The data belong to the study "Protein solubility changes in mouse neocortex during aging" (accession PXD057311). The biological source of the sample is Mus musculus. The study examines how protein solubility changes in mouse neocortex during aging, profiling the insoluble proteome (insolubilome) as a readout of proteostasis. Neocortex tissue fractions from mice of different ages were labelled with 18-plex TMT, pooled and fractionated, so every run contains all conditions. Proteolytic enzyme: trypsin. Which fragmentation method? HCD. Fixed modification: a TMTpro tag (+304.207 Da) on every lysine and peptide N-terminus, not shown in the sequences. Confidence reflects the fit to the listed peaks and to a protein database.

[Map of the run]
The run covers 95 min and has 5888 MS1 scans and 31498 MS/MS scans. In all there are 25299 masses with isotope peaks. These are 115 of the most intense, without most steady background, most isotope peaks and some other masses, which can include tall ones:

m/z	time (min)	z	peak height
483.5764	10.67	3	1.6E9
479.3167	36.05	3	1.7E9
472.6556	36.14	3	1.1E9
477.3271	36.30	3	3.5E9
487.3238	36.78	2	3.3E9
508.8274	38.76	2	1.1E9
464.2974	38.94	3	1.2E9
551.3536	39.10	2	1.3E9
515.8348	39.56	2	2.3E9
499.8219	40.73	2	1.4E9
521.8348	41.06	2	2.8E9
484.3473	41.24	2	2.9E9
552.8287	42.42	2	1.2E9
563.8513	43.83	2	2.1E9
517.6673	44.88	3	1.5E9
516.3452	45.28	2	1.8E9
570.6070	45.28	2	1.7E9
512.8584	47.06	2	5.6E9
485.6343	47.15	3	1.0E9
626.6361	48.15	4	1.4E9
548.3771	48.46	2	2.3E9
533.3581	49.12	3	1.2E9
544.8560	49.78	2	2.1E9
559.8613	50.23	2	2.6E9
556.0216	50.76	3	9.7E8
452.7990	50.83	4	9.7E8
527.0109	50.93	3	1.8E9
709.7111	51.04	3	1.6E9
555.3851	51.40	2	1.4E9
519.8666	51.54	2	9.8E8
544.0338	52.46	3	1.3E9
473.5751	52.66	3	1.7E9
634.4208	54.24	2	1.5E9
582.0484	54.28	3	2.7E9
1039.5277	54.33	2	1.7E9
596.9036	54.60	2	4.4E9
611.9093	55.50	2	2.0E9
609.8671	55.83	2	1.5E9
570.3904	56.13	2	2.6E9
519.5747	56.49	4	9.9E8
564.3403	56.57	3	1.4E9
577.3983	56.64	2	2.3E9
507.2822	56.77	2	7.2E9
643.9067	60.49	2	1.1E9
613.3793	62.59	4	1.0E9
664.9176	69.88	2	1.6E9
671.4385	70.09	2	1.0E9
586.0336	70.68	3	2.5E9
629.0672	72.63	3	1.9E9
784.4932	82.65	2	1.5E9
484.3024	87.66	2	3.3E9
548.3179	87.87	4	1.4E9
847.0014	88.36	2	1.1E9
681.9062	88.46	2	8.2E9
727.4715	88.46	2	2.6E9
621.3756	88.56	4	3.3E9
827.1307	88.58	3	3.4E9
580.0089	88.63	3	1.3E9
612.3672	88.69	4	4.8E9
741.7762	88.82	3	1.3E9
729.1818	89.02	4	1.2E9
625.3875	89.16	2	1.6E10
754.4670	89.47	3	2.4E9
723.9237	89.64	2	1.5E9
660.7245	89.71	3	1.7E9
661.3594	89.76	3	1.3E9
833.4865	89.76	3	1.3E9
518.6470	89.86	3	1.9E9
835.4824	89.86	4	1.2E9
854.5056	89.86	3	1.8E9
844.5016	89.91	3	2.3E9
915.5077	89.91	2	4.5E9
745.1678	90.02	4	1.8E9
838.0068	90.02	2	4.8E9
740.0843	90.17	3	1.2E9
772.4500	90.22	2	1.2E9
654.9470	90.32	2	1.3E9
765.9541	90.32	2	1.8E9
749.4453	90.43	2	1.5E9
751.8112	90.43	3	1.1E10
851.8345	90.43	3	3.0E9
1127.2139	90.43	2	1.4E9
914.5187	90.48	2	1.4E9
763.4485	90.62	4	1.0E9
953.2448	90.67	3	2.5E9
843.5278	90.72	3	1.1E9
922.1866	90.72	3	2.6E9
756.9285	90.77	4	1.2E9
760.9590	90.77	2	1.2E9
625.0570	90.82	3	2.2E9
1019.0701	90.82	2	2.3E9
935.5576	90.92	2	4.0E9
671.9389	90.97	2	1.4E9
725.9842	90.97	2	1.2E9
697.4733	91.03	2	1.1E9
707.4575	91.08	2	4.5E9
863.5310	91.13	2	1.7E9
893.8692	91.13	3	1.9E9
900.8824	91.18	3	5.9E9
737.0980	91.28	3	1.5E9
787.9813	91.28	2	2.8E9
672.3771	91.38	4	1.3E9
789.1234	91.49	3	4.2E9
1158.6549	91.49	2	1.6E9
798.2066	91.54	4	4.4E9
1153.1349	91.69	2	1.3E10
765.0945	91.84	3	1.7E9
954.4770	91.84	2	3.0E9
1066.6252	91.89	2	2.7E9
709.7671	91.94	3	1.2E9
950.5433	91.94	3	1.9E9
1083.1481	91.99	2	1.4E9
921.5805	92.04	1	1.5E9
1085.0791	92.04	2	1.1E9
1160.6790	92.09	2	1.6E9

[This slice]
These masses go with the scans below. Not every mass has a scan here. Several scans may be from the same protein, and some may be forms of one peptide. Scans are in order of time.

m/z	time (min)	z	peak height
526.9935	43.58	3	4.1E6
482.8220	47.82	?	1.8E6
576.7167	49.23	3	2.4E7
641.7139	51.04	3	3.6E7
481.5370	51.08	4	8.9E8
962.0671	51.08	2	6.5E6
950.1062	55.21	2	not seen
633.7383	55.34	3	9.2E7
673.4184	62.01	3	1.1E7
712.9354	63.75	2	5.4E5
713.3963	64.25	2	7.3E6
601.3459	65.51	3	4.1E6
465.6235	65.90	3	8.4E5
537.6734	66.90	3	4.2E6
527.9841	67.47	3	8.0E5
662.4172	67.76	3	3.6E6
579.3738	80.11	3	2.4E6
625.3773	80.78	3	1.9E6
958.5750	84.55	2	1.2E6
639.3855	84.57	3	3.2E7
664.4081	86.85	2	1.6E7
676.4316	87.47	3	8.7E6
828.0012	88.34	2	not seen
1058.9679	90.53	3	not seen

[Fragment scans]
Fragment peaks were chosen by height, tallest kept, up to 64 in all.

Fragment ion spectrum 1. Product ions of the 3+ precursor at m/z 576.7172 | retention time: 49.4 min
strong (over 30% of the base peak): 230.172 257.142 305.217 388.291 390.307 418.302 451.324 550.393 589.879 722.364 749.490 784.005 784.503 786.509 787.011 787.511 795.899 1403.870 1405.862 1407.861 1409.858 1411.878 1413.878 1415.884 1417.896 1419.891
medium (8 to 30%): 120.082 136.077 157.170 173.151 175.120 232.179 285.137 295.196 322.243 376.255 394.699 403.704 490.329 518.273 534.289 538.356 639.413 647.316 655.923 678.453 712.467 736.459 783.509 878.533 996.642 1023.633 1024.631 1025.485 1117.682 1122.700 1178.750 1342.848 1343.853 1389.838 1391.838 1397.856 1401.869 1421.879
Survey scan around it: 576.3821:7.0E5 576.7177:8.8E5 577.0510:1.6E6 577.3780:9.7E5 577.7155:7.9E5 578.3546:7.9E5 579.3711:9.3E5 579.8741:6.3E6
Interpreted peaks:
305.22 tag ion
390.31 a1
418.30 b1
451.32 y1
490.33 b3^2
550.39 y2
589.88 b5^2
639.41 b6^2
655.92 y6^2
678.45 y3
749.49 y4
878.53 y5
1178.75 b5
Top candidate: IKEAQVK
Match probability: 99%
Source protein: Ras association (RalGDS/AF-6) and pleckstrin homology domains 1 (Raph1, F2Z3U3)

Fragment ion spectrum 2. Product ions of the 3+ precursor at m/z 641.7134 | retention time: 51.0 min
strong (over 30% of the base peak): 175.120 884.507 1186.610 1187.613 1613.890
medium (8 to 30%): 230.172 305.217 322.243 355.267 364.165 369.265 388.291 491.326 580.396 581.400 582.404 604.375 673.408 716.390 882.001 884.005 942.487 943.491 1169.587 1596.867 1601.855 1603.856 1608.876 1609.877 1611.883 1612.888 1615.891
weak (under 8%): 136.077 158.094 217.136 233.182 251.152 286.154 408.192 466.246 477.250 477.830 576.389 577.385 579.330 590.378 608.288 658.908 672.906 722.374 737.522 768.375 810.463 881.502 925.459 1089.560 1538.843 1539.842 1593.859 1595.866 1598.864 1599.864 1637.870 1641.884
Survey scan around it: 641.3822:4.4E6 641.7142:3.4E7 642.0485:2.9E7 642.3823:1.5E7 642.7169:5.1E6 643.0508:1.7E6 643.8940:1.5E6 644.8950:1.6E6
Interpreted peaks:
136.08 immonium Y
158.09 y1-NH3
175.12 y1
286.15 y2-NH3
305.22 tag ion
364.17 int. PEH
369.27 b1^2
466.25 y3
477.25 int. PEHL
491.33 b3^2
579.33 y4
604.38 b5^2
608.29 int. PFPEH
672.91 b6^2
673.41 b6^2 iso1
716.39 y5
737.52 b1
768.38 int. PEHLYQ
925.46 y7-NH3
942.49 y7
943.49 y7 iso1
1089.56 y8
1169.59 y9-NH3
1186.61 y9
Top candidate: KPFPEHLYQR
Match probability: 99%
Source protein: Dihydropyrimidinase-related protein 1 (Crmp1, P97427)

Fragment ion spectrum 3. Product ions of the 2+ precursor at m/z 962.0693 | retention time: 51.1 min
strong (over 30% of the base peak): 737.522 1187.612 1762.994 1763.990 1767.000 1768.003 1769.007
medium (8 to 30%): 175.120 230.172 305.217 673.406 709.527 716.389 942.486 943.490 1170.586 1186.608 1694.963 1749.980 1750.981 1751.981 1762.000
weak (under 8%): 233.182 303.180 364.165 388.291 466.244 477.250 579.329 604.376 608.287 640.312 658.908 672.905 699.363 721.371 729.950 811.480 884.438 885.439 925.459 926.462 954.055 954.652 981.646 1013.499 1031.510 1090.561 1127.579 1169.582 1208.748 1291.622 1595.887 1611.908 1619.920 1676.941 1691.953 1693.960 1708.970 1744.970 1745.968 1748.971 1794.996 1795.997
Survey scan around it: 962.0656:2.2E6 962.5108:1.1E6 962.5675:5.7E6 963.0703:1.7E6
The same neutral mass as scan 2, in a different charge state and at about the same time. Shared peaks include that scan's b5^2, b6^2, y1, y3, y4, y5, y7 and y9.
Interpreted peaks:
175.12 y1
303.18 y2
305.22 tag ion
364.17 int. PEH
466.24 y3
477.25 int. PEHL
579.33 y4
604.38 b5^2
608.29 int. PFPEH
640.31 int. PEHLY
672.91 b6^2
699.36 y5-NH3
709.53 a1
716.39 y5
721.37 int. PFPEHL
737.52 b1
925.46 y7-NH3
942.49 y7
981.65 b3
1169.58 y9-NH3
1186.61 y9
Top candidate: KPFPEHLYQR
Match probability: 99%
Source protein: Dihydropyrimidinase-related protein 1 (Crmp1, P97427)

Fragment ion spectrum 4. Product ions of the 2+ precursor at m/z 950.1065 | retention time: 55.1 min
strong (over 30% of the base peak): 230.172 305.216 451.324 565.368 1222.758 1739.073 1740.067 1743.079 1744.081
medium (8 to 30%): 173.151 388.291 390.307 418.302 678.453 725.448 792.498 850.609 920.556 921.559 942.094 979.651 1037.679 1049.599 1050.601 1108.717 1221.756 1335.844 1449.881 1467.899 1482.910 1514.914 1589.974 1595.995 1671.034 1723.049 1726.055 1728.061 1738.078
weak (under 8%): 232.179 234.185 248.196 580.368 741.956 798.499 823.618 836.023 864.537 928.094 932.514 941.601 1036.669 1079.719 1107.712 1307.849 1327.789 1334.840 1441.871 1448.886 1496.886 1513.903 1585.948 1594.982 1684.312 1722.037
Interpreted peaks:
305.22 tag ion
390.31 a1
418.30 b1
451.32 y1
565.37 y2
678.45 y3
792.50 y4
850.61 b2
920.56 y6
979.65 b3
1036.67 b4
1049.60 y7
1050.60 y7 iso1
1079.72 a5
1107.71 b5
1221.76 b6
1334.84 b7
1448.89 b8
Top candidate: LKEGANINK
Match probability: 99%
Source protein: Kinesin-like protein KIF1B (Kif1b, Q60575) (or a close relative)

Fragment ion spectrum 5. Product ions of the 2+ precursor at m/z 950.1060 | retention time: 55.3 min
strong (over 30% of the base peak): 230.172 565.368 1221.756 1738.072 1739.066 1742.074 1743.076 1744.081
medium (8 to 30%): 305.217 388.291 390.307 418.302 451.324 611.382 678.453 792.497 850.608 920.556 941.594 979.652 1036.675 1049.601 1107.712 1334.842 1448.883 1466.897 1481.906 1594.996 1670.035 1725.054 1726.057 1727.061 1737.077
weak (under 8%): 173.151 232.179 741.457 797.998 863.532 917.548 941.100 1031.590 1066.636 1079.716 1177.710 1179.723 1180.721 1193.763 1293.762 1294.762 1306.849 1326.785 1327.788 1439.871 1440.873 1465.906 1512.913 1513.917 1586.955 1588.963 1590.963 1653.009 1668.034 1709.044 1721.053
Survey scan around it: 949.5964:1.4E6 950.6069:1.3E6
Same precursor as scan 4 and at about the same time. Recurring here: that scan's b7, b8, y1, y2, y3, y4, y6 and y7.
Interpreted peaks:
305.22 tag ion
390.31 a1
418.30 b1
451.32 y1
565.37 y2
611.38 b6^2
678.45 y3
741.46 y8^2
792.50 y4
850.61 b2
863.53 y5
920.56 y6
941.10 precursor-H2O^2
941.59 precursor-NH3^2
979.65 b3
1031.59 y7-H2O
1036.68 b4
1049.60 y7
1079.72 a5
1107.71 b5
1193.76 a6
1221.76 b6
1306.85 a7
1334.84 b7
1448.88 b8
1481.91 y8
Top candidate: LKEGANINK
Match probability: 99%
Source protein: Kinesin-like protein KIF1B (Kif1b, Q60575) (or a close relative)

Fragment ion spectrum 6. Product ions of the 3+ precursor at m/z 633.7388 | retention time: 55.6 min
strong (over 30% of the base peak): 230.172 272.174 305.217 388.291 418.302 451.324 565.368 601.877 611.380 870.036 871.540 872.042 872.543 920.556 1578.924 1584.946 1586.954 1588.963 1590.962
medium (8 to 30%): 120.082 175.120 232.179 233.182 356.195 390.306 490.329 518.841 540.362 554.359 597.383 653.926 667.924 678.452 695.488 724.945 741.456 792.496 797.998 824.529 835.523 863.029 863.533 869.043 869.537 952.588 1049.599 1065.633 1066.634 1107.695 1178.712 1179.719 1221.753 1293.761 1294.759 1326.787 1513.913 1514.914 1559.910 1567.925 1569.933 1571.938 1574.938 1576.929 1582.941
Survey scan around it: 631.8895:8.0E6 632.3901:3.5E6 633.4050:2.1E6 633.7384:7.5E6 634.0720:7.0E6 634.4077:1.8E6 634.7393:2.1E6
The same neutral mass as scan 5, at another charge and at about the same time. Recurring here: scan 5's y1, y2, y3, y4, y5, y6, y7 and y8^2.
Interpreted peaks:
305.22 tag ion
356.20 int. GANI
390.31 a1
418.30 b1
451.32 y1
490.33 b3^2
518.84 b4^2
554.36 b5^2
565.37 y2
611.38 b6^2
667.92 b7^2
678.45 y3
724.95 b8^2
741.46 y8^2
792.50 y4
863.53 y5
920.56 y6
1049.60 y7
1221.75 b6
Top candidate: LKEGANINK
Match probability: 99%
Source protein: Kinesin-like protein KIF1B (Kif1b, Q60575) (or a close relative)

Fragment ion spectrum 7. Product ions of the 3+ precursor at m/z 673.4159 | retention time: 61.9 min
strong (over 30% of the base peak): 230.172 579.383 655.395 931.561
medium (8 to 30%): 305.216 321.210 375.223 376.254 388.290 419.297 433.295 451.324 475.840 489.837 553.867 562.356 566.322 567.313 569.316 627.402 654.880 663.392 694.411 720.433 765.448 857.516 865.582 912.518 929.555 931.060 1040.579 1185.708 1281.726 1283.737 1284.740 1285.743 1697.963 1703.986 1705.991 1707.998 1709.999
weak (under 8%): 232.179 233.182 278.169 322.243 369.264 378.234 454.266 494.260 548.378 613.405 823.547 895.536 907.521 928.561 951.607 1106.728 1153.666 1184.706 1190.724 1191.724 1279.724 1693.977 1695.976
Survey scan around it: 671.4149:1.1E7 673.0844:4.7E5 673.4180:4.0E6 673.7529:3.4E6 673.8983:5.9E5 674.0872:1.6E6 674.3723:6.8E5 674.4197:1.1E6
Interpreted peaks:
305.22 tag ion
369.26 b1^2
433.30 b2^2
451.32 y1
489.84 b3^2
553.87 b4^2
562.36 y2-NH3
579.38 y2
627.40 b5^2
694.41 y3
720.43 b7^2
765.45 y4
865.58 b2
912.52 y5
1040.58 y6
1106.73 b4
1153.67 y7
1281.73 y8
Top candidate: KQIQFADQK
Match probability: 99%
Source protein: Putative adenosylhomocysteinase 3 (Ahcyl2, Q68FL4)

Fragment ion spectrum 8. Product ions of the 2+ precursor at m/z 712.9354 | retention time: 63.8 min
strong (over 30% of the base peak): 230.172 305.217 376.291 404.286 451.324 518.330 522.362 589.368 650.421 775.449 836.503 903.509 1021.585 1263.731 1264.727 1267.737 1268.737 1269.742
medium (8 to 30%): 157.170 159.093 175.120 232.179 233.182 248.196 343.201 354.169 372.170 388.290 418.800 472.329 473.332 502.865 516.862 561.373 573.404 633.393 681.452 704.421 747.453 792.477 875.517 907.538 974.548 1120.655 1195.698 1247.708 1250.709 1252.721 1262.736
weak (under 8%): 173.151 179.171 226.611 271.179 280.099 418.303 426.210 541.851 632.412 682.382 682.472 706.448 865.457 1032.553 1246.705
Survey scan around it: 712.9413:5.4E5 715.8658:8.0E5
Interpreted peaks:
159.09 immonium W
305.22 tag ion
372.17 int. NAW
376.29 a1
404.29 b1
451.32 y1
518.33 b2
522.36 y2
561.37 a3
589.37 b3
632.41 y3-H2O
633.39 y3-NH3
650.42 y3
704.42 precursor-NH3^2
747.45 a4
775.45 b4
836.50 y4
875.52 a5
903.51 b5
907.54 y5
974.55 b6
1021.59 y6
Top candidate: VNAWQAK
Match probability: 99%
Source protein: Coagulation factor V (F5, O88783)

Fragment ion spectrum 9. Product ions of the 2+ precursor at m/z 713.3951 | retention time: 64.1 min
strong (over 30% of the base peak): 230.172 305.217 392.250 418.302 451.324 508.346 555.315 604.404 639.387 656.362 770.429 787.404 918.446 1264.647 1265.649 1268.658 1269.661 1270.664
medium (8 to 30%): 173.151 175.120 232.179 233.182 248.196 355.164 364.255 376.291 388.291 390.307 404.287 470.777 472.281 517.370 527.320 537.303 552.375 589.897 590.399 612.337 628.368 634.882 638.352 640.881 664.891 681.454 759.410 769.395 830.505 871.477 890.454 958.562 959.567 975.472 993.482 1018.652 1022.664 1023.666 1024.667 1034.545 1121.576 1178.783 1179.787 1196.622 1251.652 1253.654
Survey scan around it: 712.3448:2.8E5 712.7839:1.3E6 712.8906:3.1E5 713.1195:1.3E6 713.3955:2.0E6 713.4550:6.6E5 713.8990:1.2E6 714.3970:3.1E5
Interpreted peaks:
305.22 tag ion
364.26 a1
392.25 b1
451.32 y1
508.35 y2
527.32 a2
537.30 b2-H2O
555.32 b2
628.37 a3
638.35 b3-H2O
639.39 y3
656.36 b3
759.41 a4
769.40 b4-H2O
770.43 y4
787.40 b4
871.48 y5
890.45 a5
918.45 b5
975.47 b6
1034.55 y6
Top candidate: SYTMMGK
Match probability: 99%
Source protein: Kinesin-like protein KIF1B (Kif1b, Q60575) (or a close relative)
Likely co-fragmented peptide: LVSPEQPPKTK, charge 3, m/z 712.79; its peaks: b2 517.37, y2 552.38, b3 604.40, b5 830.51, b6 958.56, y5 1178.78

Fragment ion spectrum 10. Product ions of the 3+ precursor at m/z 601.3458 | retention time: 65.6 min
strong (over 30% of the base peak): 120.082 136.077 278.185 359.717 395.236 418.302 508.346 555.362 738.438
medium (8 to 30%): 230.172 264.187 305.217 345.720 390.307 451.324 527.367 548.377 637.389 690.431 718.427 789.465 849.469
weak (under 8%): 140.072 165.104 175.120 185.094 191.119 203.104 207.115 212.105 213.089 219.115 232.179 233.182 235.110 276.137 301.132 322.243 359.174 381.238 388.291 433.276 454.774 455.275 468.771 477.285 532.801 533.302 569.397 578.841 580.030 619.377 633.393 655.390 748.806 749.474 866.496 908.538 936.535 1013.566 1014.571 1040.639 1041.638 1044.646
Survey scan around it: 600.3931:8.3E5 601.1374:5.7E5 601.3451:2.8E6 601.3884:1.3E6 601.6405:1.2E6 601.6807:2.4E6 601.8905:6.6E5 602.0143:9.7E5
Interpreted peaks:
120.08 immonium F
136.08 immonium Y
191.12 int. AF-CO
207.12 int. YA-CO
219.12 int. AF
235.11 int. YA
276.14 int. FQ
278.19 b2^2
301.13 int. HY
305.22 tag ion
359.72 b3^2
390.31 a1
395.24 b4^2
418.30 b1
451.32 y1
468.77 b5^2
508.35 y2
527.37 a2
532.80 b6^2
555.36 b2
619.38 y3-H2O
637.39 y3
690.43 a3
718.43 b3
738.44 y4
789.47 b4
849.47 y5-NH3
866.50 y5
908.54 a5
936.54 b5
1013.57 y6
1014.57 y6 iso1
Top candidate: LHYAFQTEGK
Match probability: 99%
Source protein: Ribosomal protein S6 kinase alpha-2 (Rps6ka2, Q9WUT3) (or a close relative)

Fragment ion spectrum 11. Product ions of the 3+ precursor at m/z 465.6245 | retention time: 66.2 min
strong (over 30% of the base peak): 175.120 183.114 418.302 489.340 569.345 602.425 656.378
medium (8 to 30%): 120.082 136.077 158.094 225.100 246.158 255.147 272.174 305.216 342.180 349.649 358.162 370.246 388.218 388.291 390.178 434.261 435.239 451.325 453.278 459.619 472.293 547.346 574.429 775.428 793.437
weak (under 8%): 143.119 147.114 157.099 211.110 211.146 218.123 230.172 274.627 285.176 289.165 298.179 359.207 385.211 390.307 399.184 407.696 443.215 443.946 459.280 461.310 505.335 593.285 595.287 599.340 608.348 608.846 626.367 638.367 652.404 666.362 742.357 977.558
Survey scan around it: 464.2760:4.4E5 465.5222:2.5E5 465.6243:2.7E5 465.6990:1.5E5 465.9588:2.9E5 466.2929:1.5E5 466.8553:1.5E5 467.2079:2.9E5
Interpreted peaks:
158.09 y1-NH3
175.12 y1
211.15 int. PL
225.10 int. HS
255.15 y2-NH3
272.17 y2
285.18 y5^2
298.18 int. SPL
305.22 tag ion
342.18 y3-NH3
359.21 y3
370.25 b4^2
385.21 int. SPLS
388.22 y7-H2O^2
390.31 a1
418.30 b1
435.24 int. LHSP
459.62 precursor-H2O^3
472.29 y4
489.34 b2
569.35 y5
574.43 a3
602.43 b3
638.37 y6-H2O
656.38 y6
775.43 y7-H2O
793.44 y7
977.56 y9
Top candidate: LALHSPLSPR
Match probability: 99%
Source protein: Coagulation factor V (F5, O88783)

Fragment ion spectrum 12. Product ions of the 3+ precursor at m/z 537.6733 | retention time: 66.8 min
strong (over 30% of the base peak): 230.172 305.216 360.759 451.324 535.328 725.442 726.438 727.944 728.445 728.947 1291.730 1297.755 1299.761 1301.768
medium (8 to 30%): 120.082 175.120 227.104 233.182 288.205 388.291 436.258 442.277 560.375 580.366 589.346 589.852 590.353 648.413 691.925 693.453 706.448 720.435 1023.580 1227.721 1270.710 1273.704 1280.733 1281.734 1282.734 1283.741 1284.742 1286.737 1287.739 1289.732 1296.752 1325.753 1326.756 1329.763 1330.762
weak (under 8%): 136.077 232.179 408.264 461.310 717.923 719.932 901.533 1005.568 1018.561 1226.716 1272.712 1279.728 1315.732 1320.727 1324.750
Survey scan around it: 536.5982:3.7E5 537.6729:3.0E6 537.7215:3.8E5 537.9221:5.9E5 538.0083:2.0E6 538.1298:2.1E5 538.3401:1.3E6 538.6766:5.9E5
Interpreted peaks:
305.22 tag ion
408.26 a1
436.26 b1
451.32 y1
535.33 b2
580.37 y2
648.41 b3
693.45 y3
901.53 b5-NH3
Top candidate: MVINRLEK
Match probability: 90%
Source protein: T-complex protein 1 subunit theta (Cct8, P42932)

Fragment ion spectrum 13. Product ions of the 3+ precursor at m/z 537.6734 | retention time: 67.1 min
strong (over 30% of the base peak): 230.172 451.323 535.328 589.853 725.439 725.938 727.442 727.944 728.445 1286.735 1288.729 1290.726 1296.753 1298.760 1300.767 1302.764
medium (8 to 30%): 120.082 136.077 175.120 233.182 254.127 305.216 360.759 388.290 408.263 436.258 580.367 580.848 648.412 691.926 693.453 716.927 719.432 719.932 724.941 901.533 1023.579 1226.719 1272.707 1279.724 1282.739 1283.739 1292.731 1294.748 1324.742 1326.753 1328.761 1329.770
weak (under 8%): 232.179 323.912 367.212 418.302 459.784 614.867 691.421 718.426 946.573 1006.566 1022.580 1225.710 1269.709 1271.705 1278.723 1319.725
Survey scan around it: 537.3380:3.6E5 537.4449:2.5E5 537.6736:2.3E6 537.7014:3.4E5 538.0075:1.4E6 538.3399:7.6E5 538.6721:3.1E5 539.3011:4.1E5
Same precursor as scan 12 and at about the same time. Recurring here: scan 12's b1, b2, b3, y1, y2 and y3.
Interpreted peaks:
305.22 tag ion
408.26 a1
436.26 b1
451.32 y1
459.78 b5^2
535.33 b2
580.37 y2
580.85 b7^2
648.41 b3
693.45 y3
901.53 b5-NH3
946.57 y5-NH3
Top candidate: MVINRLEK
Match probability: 90%
Source protein: T-complex protein 1 subunit theta (Cct8, P42932)

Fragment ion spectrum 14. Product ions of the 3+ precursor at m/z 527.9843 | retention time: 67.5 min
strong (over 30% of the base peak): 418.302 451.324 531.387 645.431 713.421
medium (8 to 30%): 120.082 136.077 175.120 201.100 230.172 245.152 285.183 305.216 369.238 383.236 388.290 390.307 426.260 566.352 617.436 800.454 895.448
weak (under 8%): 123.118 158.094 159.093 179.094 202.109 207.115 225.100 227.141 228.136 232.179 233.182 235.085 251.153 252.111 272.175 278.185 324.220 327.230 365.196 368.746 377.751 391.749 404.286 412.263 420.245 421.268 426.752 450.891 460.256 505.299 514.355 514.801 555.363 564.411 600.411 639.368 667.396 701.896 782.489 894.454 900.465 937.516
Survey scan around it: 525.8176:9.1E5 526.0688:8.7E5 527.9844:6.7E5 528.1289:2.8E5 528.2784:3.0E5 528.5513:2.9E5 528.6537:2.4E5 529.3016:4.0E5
Interpreted peaks:
120.08 immonium F
225.10 int. HS
228.14 int. LN
252.11 int. NH
305.22 tag ion
365.20 int. LNH
383.24 b4-NH3^2
390.31 a1
391.75 b4^2
418.30 b1
426.26 b5-H2O^2
426.75 b5-NH3^2
451.32 y1
460.26 y5-H2O^2
531.39 b2
566.35 y2
617.44 a3
645.43 b3
713.42 y3
782.49 b4
800.45 y4
937.52 y5
Top candidate: ILNHSFDK
Match probability: 99%
Source protein: Chromodomain-helicase-DNA-binding protein 5 (Chd5, A2A8L1)

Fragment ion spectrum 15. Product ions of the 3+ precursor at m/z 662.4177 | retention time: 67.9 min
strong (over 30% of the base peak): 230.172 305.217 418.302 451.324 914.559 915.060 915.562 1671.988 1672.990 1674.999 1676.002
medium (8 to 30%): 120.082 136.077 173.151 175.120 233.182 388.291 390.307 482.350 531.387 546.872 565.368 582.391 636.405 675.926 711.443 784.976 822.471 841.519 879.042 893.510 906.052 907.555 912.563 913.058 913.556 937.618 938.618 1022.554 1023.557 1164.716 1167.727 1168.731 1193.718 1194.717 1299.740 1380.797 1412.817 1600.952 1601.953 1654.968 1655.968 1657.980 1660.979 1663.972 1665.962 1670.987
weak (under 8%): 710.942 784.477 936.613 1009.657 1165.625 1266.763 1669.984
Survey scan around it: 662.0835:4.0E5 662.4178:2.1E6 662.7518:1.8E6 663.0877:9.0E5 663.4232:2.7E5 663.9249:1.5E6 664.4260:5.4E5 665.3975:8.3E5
Interpreted peaks:
305.22 tag ion
390.31 a1
418.30 b1
451.32 y1
482.35 b3^2
531.39 b2
546.87 b4^2
565.37 y2
582.39 b5^2
636.41 y3
710.94 b8^2
711.44 b8^2 iso1
784.48 y9^2
822.47 y5
893.51 y6
1022.55 y7
1023.56 y7 iso1
Top candidate: LLKEAGEANK
Match probability: 99%
Source protein: Nucleoprotein TPR (Tpr, F6ZDS4)

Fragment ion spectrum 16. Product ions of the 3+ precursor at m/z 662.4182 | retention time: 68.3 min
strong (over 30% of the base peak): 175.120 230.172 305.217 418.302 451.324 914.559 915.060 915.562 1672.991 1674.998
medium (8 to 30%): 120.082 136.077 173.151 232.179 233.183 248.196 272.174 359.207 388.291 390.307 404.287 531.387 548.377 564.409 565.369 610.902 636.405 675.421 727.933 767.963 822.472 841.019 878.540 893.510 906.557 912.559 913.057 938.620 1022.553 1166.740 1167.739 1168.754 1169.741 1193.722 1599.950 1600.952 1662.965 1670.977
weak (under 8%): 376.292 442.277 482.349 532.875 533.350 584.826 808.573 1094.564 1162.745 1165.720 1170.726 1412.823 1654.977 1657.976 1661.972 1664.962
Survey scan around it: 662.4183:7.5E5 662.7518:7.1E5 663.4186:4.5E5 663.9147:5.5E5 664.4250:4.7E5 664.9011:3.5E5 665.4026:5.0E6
The same precursor as scan 15 and at about the same time. The peaks in common include that scan's b2, b3^2, y1, y2, y3, y5, y6 and y7.
Interpreted peaks:
305.22 tag ion
390.31 a1
418.30 b1
451.32 y1
482.35 b3^2
531.39 b2
565.37 y2
610.90 b6^2
636.41 y3
675.42 b7^2
727.93 y8^2
767.96 b9^2
822.47 y5
893.51 y6
1022.55 y7
Top candidate: LLKEAGEANK
Match probability: 99%
Source protein: Nucleoprotein TPR (Tpr, F6ZDS4)

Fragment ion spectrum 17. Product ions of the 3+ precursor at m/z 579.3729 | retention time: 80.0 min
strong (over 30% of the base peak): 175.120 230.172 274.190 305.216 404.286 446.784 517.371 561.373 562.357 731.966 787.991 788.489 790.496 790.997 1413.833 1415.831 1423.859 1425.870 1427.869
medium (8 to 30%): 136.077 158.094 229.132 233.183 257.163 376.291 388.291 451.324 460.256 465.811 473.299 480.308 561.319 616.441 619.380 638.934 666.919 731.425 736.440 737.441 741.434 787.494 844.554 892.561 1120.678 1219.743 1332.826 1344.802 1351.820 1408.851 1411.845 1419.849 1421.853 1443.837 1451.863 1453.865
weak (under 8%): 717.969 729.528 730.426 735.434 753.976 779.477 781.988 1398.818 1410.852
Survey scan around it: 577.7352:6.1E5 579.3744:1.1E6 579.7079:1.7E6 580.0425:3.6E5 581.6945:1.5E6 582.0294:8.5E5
Interpreted peaks:
158.09 y1-NH3
175.12 y1
257.16 y2-NH3
274.19 y2
305.22 tag ion
376.29 a1
404.29 b1
446.78 y5^2
460.26 y4
517.37 b2
616.44 b3
619.38 int. KGE
638.93 b6^2
666.92 y9^2
729.53 b4
731.97 b8^2
844.55 b5
892.56 y5
1120.68 y7
1219.74 y8
1332.83 y9
Top candidate: VIVLDKGEVR
Match probability: 99%
Source protein: Multidrug resistance-associated protein 1 (Abcc1, O35379)

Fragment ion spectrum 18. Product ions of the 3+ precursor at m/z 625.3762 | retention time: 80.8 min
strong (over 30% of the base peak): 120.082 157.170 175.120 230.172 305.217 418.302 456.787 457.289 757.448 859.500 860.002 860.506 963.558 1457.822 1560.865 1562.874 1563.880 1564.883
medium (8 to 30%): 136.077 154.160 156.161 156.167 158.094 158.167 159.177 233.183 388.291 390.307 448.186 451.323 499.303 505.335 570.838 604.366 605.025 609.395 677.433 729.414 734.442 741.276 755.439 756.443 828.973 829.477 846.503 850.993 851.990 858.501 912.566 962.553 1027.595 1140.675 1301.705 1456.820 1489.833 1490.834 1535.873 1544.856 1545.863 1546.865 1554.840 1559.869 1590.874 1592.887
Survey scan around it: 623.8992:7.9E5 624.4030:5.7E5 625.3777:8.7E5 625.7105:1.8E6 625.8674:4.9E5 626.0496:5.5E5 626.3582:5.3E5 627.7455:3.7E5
Interpreted peaks:
120.08 immonium F
158.09 y1-NH3
175.12 y1
305.22 tag ion
390.31 a1
418.30 b1
456.79 y5^2
457.29 y5^2 iso1
505.34 b2
570.84 y7^2
677.43 y3-NH3
734.44 b4
912.57 y5
962.55 b6
1027.60 y6
1140.68 y7
1456.82 y10
Top candidate: ISTQLDFASKR
Match probability: 99%
Source protein: Nucleoprotein TPR (Tpr, F6ZDS4)

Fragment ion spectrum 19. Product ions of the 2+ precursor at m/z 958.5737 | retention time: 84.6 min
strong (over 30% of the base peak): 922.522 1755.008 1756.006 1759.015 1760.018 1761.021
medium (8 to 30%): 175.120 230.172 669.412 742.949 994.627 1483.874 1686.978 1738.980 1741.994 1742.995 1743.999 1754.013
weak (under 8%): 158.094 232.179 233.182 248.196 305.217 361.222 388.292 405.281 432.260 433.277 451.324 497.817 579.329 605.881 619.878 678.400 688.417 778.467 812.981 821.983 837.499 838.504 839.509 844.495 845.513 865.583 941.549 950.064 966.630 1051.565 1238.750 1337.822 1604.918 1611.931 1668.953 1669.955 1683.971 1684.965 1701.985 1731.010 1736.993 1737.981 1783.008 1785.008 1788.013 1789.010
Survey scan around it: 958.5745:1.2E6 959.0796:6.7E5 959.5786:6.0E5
Interpreted peaks:
158.09 y1-NH3
175.12 y1
305.22 tag ion
361.22 y3
405.28 a1
432.26 y4
433.28 b1
579.33 y5
619.88 b5^2
669.41 b6^2
678.40 y6
742.95 b7^2
778.47 b8^2
812.98 b9-H2O^2
821.98 b9^2
865.58 b2
922.52 y8
950.06 precursor-NH3^2
966.63 a3
994.63 b3
1051.57 y9
1238.75 b5
1337.82 b6
1483.87 y10
Top candidate: QKEPFVFASVR
Match probability: 99%
Source protein: Neurochondrin (Ncdn, Q9Z0E0)

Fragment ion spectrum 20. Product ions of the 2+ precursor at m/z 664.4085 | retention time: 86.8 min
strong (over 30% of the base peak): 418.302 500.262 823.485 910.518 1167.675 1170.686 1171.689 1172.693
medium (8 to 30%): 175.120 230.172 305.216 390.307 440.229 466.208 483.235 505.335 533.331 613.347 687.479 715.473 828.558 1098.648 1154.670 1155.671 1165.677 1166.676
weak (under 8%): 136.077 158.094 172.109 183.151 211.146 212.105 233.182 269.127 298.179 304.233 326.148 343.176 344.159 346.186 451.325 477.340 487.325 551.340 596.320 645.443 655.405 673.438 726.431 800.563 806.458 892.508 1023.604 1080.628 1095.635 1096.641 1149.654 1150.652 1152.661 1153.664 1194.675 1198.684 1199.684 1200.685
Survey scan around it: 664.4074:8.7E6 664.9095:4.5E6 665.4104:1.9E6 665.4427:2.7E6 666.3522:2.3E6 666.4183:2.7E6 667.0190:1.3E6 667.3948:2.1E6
Interpreted peaks:
158.09 y1-NH3
175.12 y1
212.11 int. PGG
269.13 int. PGGG
298.18 int. SPL
305.22 tag ion
326.15 int. PGGGG
346.19 y4
390.31 a1
418.30 b1
477.34 a2
483.24 y6-NH3
487.33 b2-H2O
500.26 y6
505.34 b2
596.32 y7-NH3
613.35 y7
655.41 precursor-H2O^2
687.48 a4
715.47 b4
726.43 y8
800.56 a5
806.46 y9-NH3
823.49 y9
828.56 b5
892.51 y10-H2O
910.52 y10
Top candidate: LSPLLPGGGGR
Match probability: 99%
Source protein: Melanoma inhibitory activity protein 2 (Mia2, Q91ZV0)

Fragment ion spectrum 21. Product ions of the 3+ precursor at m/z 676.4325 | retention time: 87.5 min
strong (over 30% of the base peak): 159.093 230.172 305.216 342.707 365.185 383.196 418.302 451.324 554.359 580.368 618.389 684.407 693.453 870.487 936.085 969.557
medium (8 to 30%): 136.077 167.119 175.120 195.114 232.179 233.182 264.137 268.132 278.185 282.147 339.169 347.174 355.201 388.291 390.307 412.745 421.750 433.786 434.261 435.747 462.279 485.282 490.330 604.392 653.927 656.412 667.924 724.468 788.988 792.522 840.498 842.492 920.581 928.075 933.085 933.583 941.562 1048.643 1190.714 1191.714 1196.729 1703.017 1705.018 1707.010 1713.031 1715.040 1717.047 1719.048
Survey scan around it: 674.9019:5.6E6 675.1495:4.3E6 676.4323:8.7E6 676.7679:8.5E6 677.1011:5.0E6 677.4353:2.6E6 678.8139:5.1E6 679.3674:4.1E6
Interpreted peaks:
305.22 tag ion
433.79 b2^2
434.26 b1
451.32 y1
490.33 b3^2
554.36 b4^2
580.37 y2
618.39 b5^2
667.92 b6^2
693.45 y3
724.47 b7^2
788.99 b8^2
792.52 y4
920.58 y5
1048.64 y6
Top candidate: EKLQQVLEK
Match probability: 99%
Source protein: Saccharopine dehydrogenase-like oxidoreductase (Sccpdh, Q8R127)

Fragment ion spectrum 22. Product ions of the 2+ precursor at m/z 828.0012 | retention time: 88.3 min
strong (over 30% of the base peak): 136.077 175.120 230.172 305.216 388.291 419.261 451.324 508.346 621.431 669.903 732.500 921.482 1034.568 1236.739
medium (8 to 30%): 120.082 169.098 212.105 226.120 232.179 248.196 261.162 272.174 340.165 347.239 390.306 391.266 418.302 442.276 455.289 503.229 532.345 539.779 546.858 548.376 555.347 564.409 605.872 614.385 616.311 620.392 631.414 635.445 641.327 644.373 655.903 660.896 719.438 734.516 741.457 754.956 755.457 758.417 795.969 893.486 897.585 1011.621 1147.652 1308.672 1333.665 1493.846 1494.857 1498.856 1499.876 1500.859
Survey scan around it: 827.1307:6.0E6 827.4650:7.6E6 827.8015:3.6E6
Interpreted peaks:
136.08 immonium Y
305.22 tag ion
340.17 int. PQN
391.27 a1
419.26 b1
451.32 y1
503.23 int. PQNY
508.35 y2
616.31 int. PQNYL
621.43 y3
644.37 b3
734.52 y4
758.42 b4
893.49 a5
897.59 y5
921.48 b5
1011.62 y6
1034.57 b6
1147.65 b7
1236.74 y8
Top candidate: NPQNYLLGK
Match probability: 99%
Source protein: Ras association (RalGDS/AF-6) and pleckstrin homology domains 1 (Raph1, F2Z3U3)

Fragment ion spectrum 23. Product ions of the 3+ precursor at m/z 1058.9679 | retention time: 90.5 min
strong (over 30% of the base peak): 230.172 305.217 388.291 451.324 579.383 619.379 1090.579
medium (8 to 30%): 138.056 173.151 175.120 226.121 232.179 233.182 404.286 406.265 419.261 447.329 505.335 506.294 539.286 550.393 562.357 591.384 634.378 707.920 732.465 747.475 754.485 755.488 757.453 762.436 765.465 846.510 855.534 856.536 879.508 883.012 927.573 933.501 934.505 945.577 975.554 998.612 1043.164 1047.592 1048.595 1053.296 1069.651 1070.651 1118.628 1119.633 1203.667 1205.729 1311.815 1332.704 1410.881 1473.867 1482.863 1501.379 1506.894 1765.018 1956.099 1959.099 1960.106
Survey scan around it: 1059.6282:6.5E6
Interpreted peaks:
305.22 tag ion
419.26 b1
451.32 y1
506.29 b2
562.36 y2-NH3
579.38 y2
591.38 a3
619.38 b3
732.47 b4
765.47 y3
846.51 b5
879.51 y4
883.01 b10^2
975.55 b6
1043.16 y9^2
1053.30 precursor-NH3^3
1090.58 b7
1203.67 b8
1205.73 b13^2
1311.82 y5
1332.70 b9
1410.88 y6
1765.02 b10
Top candidate: NSLLNEDLEKVKNWQK
Match probability: 99%
Source protein: Protein kinase C and casein kinase substrate in neurons protein 1 (Pacsin1, Q61644)

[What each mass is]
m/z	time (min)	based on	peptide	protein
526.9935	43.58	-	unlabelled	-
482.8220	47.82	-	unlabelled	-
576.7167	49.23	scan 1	IKEAQVK	Raph1
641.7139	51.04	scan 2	KPFPEHLYQR	Crmp1
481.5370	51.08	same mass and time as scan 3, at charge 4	KPFPEHLYQR	Crmp1
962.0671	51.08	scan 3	KPFPEHLYQR	Crmp1
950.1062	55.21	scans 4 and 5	LKEGANINK	Kif1b (or a close relative)
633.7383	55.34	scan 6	LKEGANINK	Kif1b (or a close relative)
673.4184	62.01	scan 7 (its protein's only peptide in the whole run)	KQIQFADQK	Ahcyl2 (rests on one peptide)
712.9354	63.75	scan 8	VNAWQAK	F5
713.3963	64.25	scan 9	SYTMMGK	Kif1b (or a close relative)
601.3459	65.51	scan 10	LHYAFQTEGK	Rps6ka2 (or a close relative)
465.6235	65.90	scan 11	LALHSPLSPR	F5
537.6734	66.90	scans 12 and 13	MVINRLEK	Cct8
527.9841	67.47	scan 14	ILNHSFDK	Chd5
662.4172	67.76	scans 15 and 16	LLKEAGEANK	Tpr
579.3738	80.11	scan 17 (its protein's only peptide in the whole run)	VIVLDKGEVR	Abcc1 (rests on one peptide)
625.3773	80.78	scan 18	ISTQLDFASKR	Tpr
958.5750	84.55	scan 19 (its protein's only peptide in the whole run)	QKEPFVFASVR	Ncdn (rests on one peptide)
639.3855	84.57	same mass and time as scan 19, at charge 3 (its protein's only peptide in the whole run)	QKEPFVFASVR	Ncdn (rests on one peptide)
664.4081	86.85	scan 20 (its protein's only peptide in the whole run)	LSPLLPGGGGR	Mia2 (rests on one peptide)
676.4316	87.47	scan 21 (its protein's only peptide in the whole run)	EKLQQVLEK	Sccpdh (rests on one peptide)
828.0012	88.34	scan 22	NPQNYLLGK	Raph1
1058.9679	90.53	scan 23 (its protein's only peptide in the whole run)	NSLLNEDLEKVKNWQK	Pacsin1 (rests on one peptide)

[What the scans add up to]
- Scans 1 and 22: 2 peptides of Ras association (RalGDS/AF-6) and pleckstrin homology domains 1 (Raph1, F2Z3U3). These scans cover residues 264-270 and 363-371 of its 1266 residues.
- Scans 4, 5, 6 and 9: 2 peptides of Kinesin-like protein KIF1B (Kif1b, Q60575). These scans cover residues 104-110 and 265-273 of its 1816 residues. Each could also come from a close relative.
- Scans 8 and 11: 2 peptides of Coagulation factor V (F5, O88783). These scans cover residues 1020-1029 and 2068-2074 of its 2183 residues.
- Scans 15, 16 and 18: 2 peptides of Nucleoprotein TPR (Tpr, F6ZDS4). These scans cover residues 387-396 and 788-798 of its 2431 residues.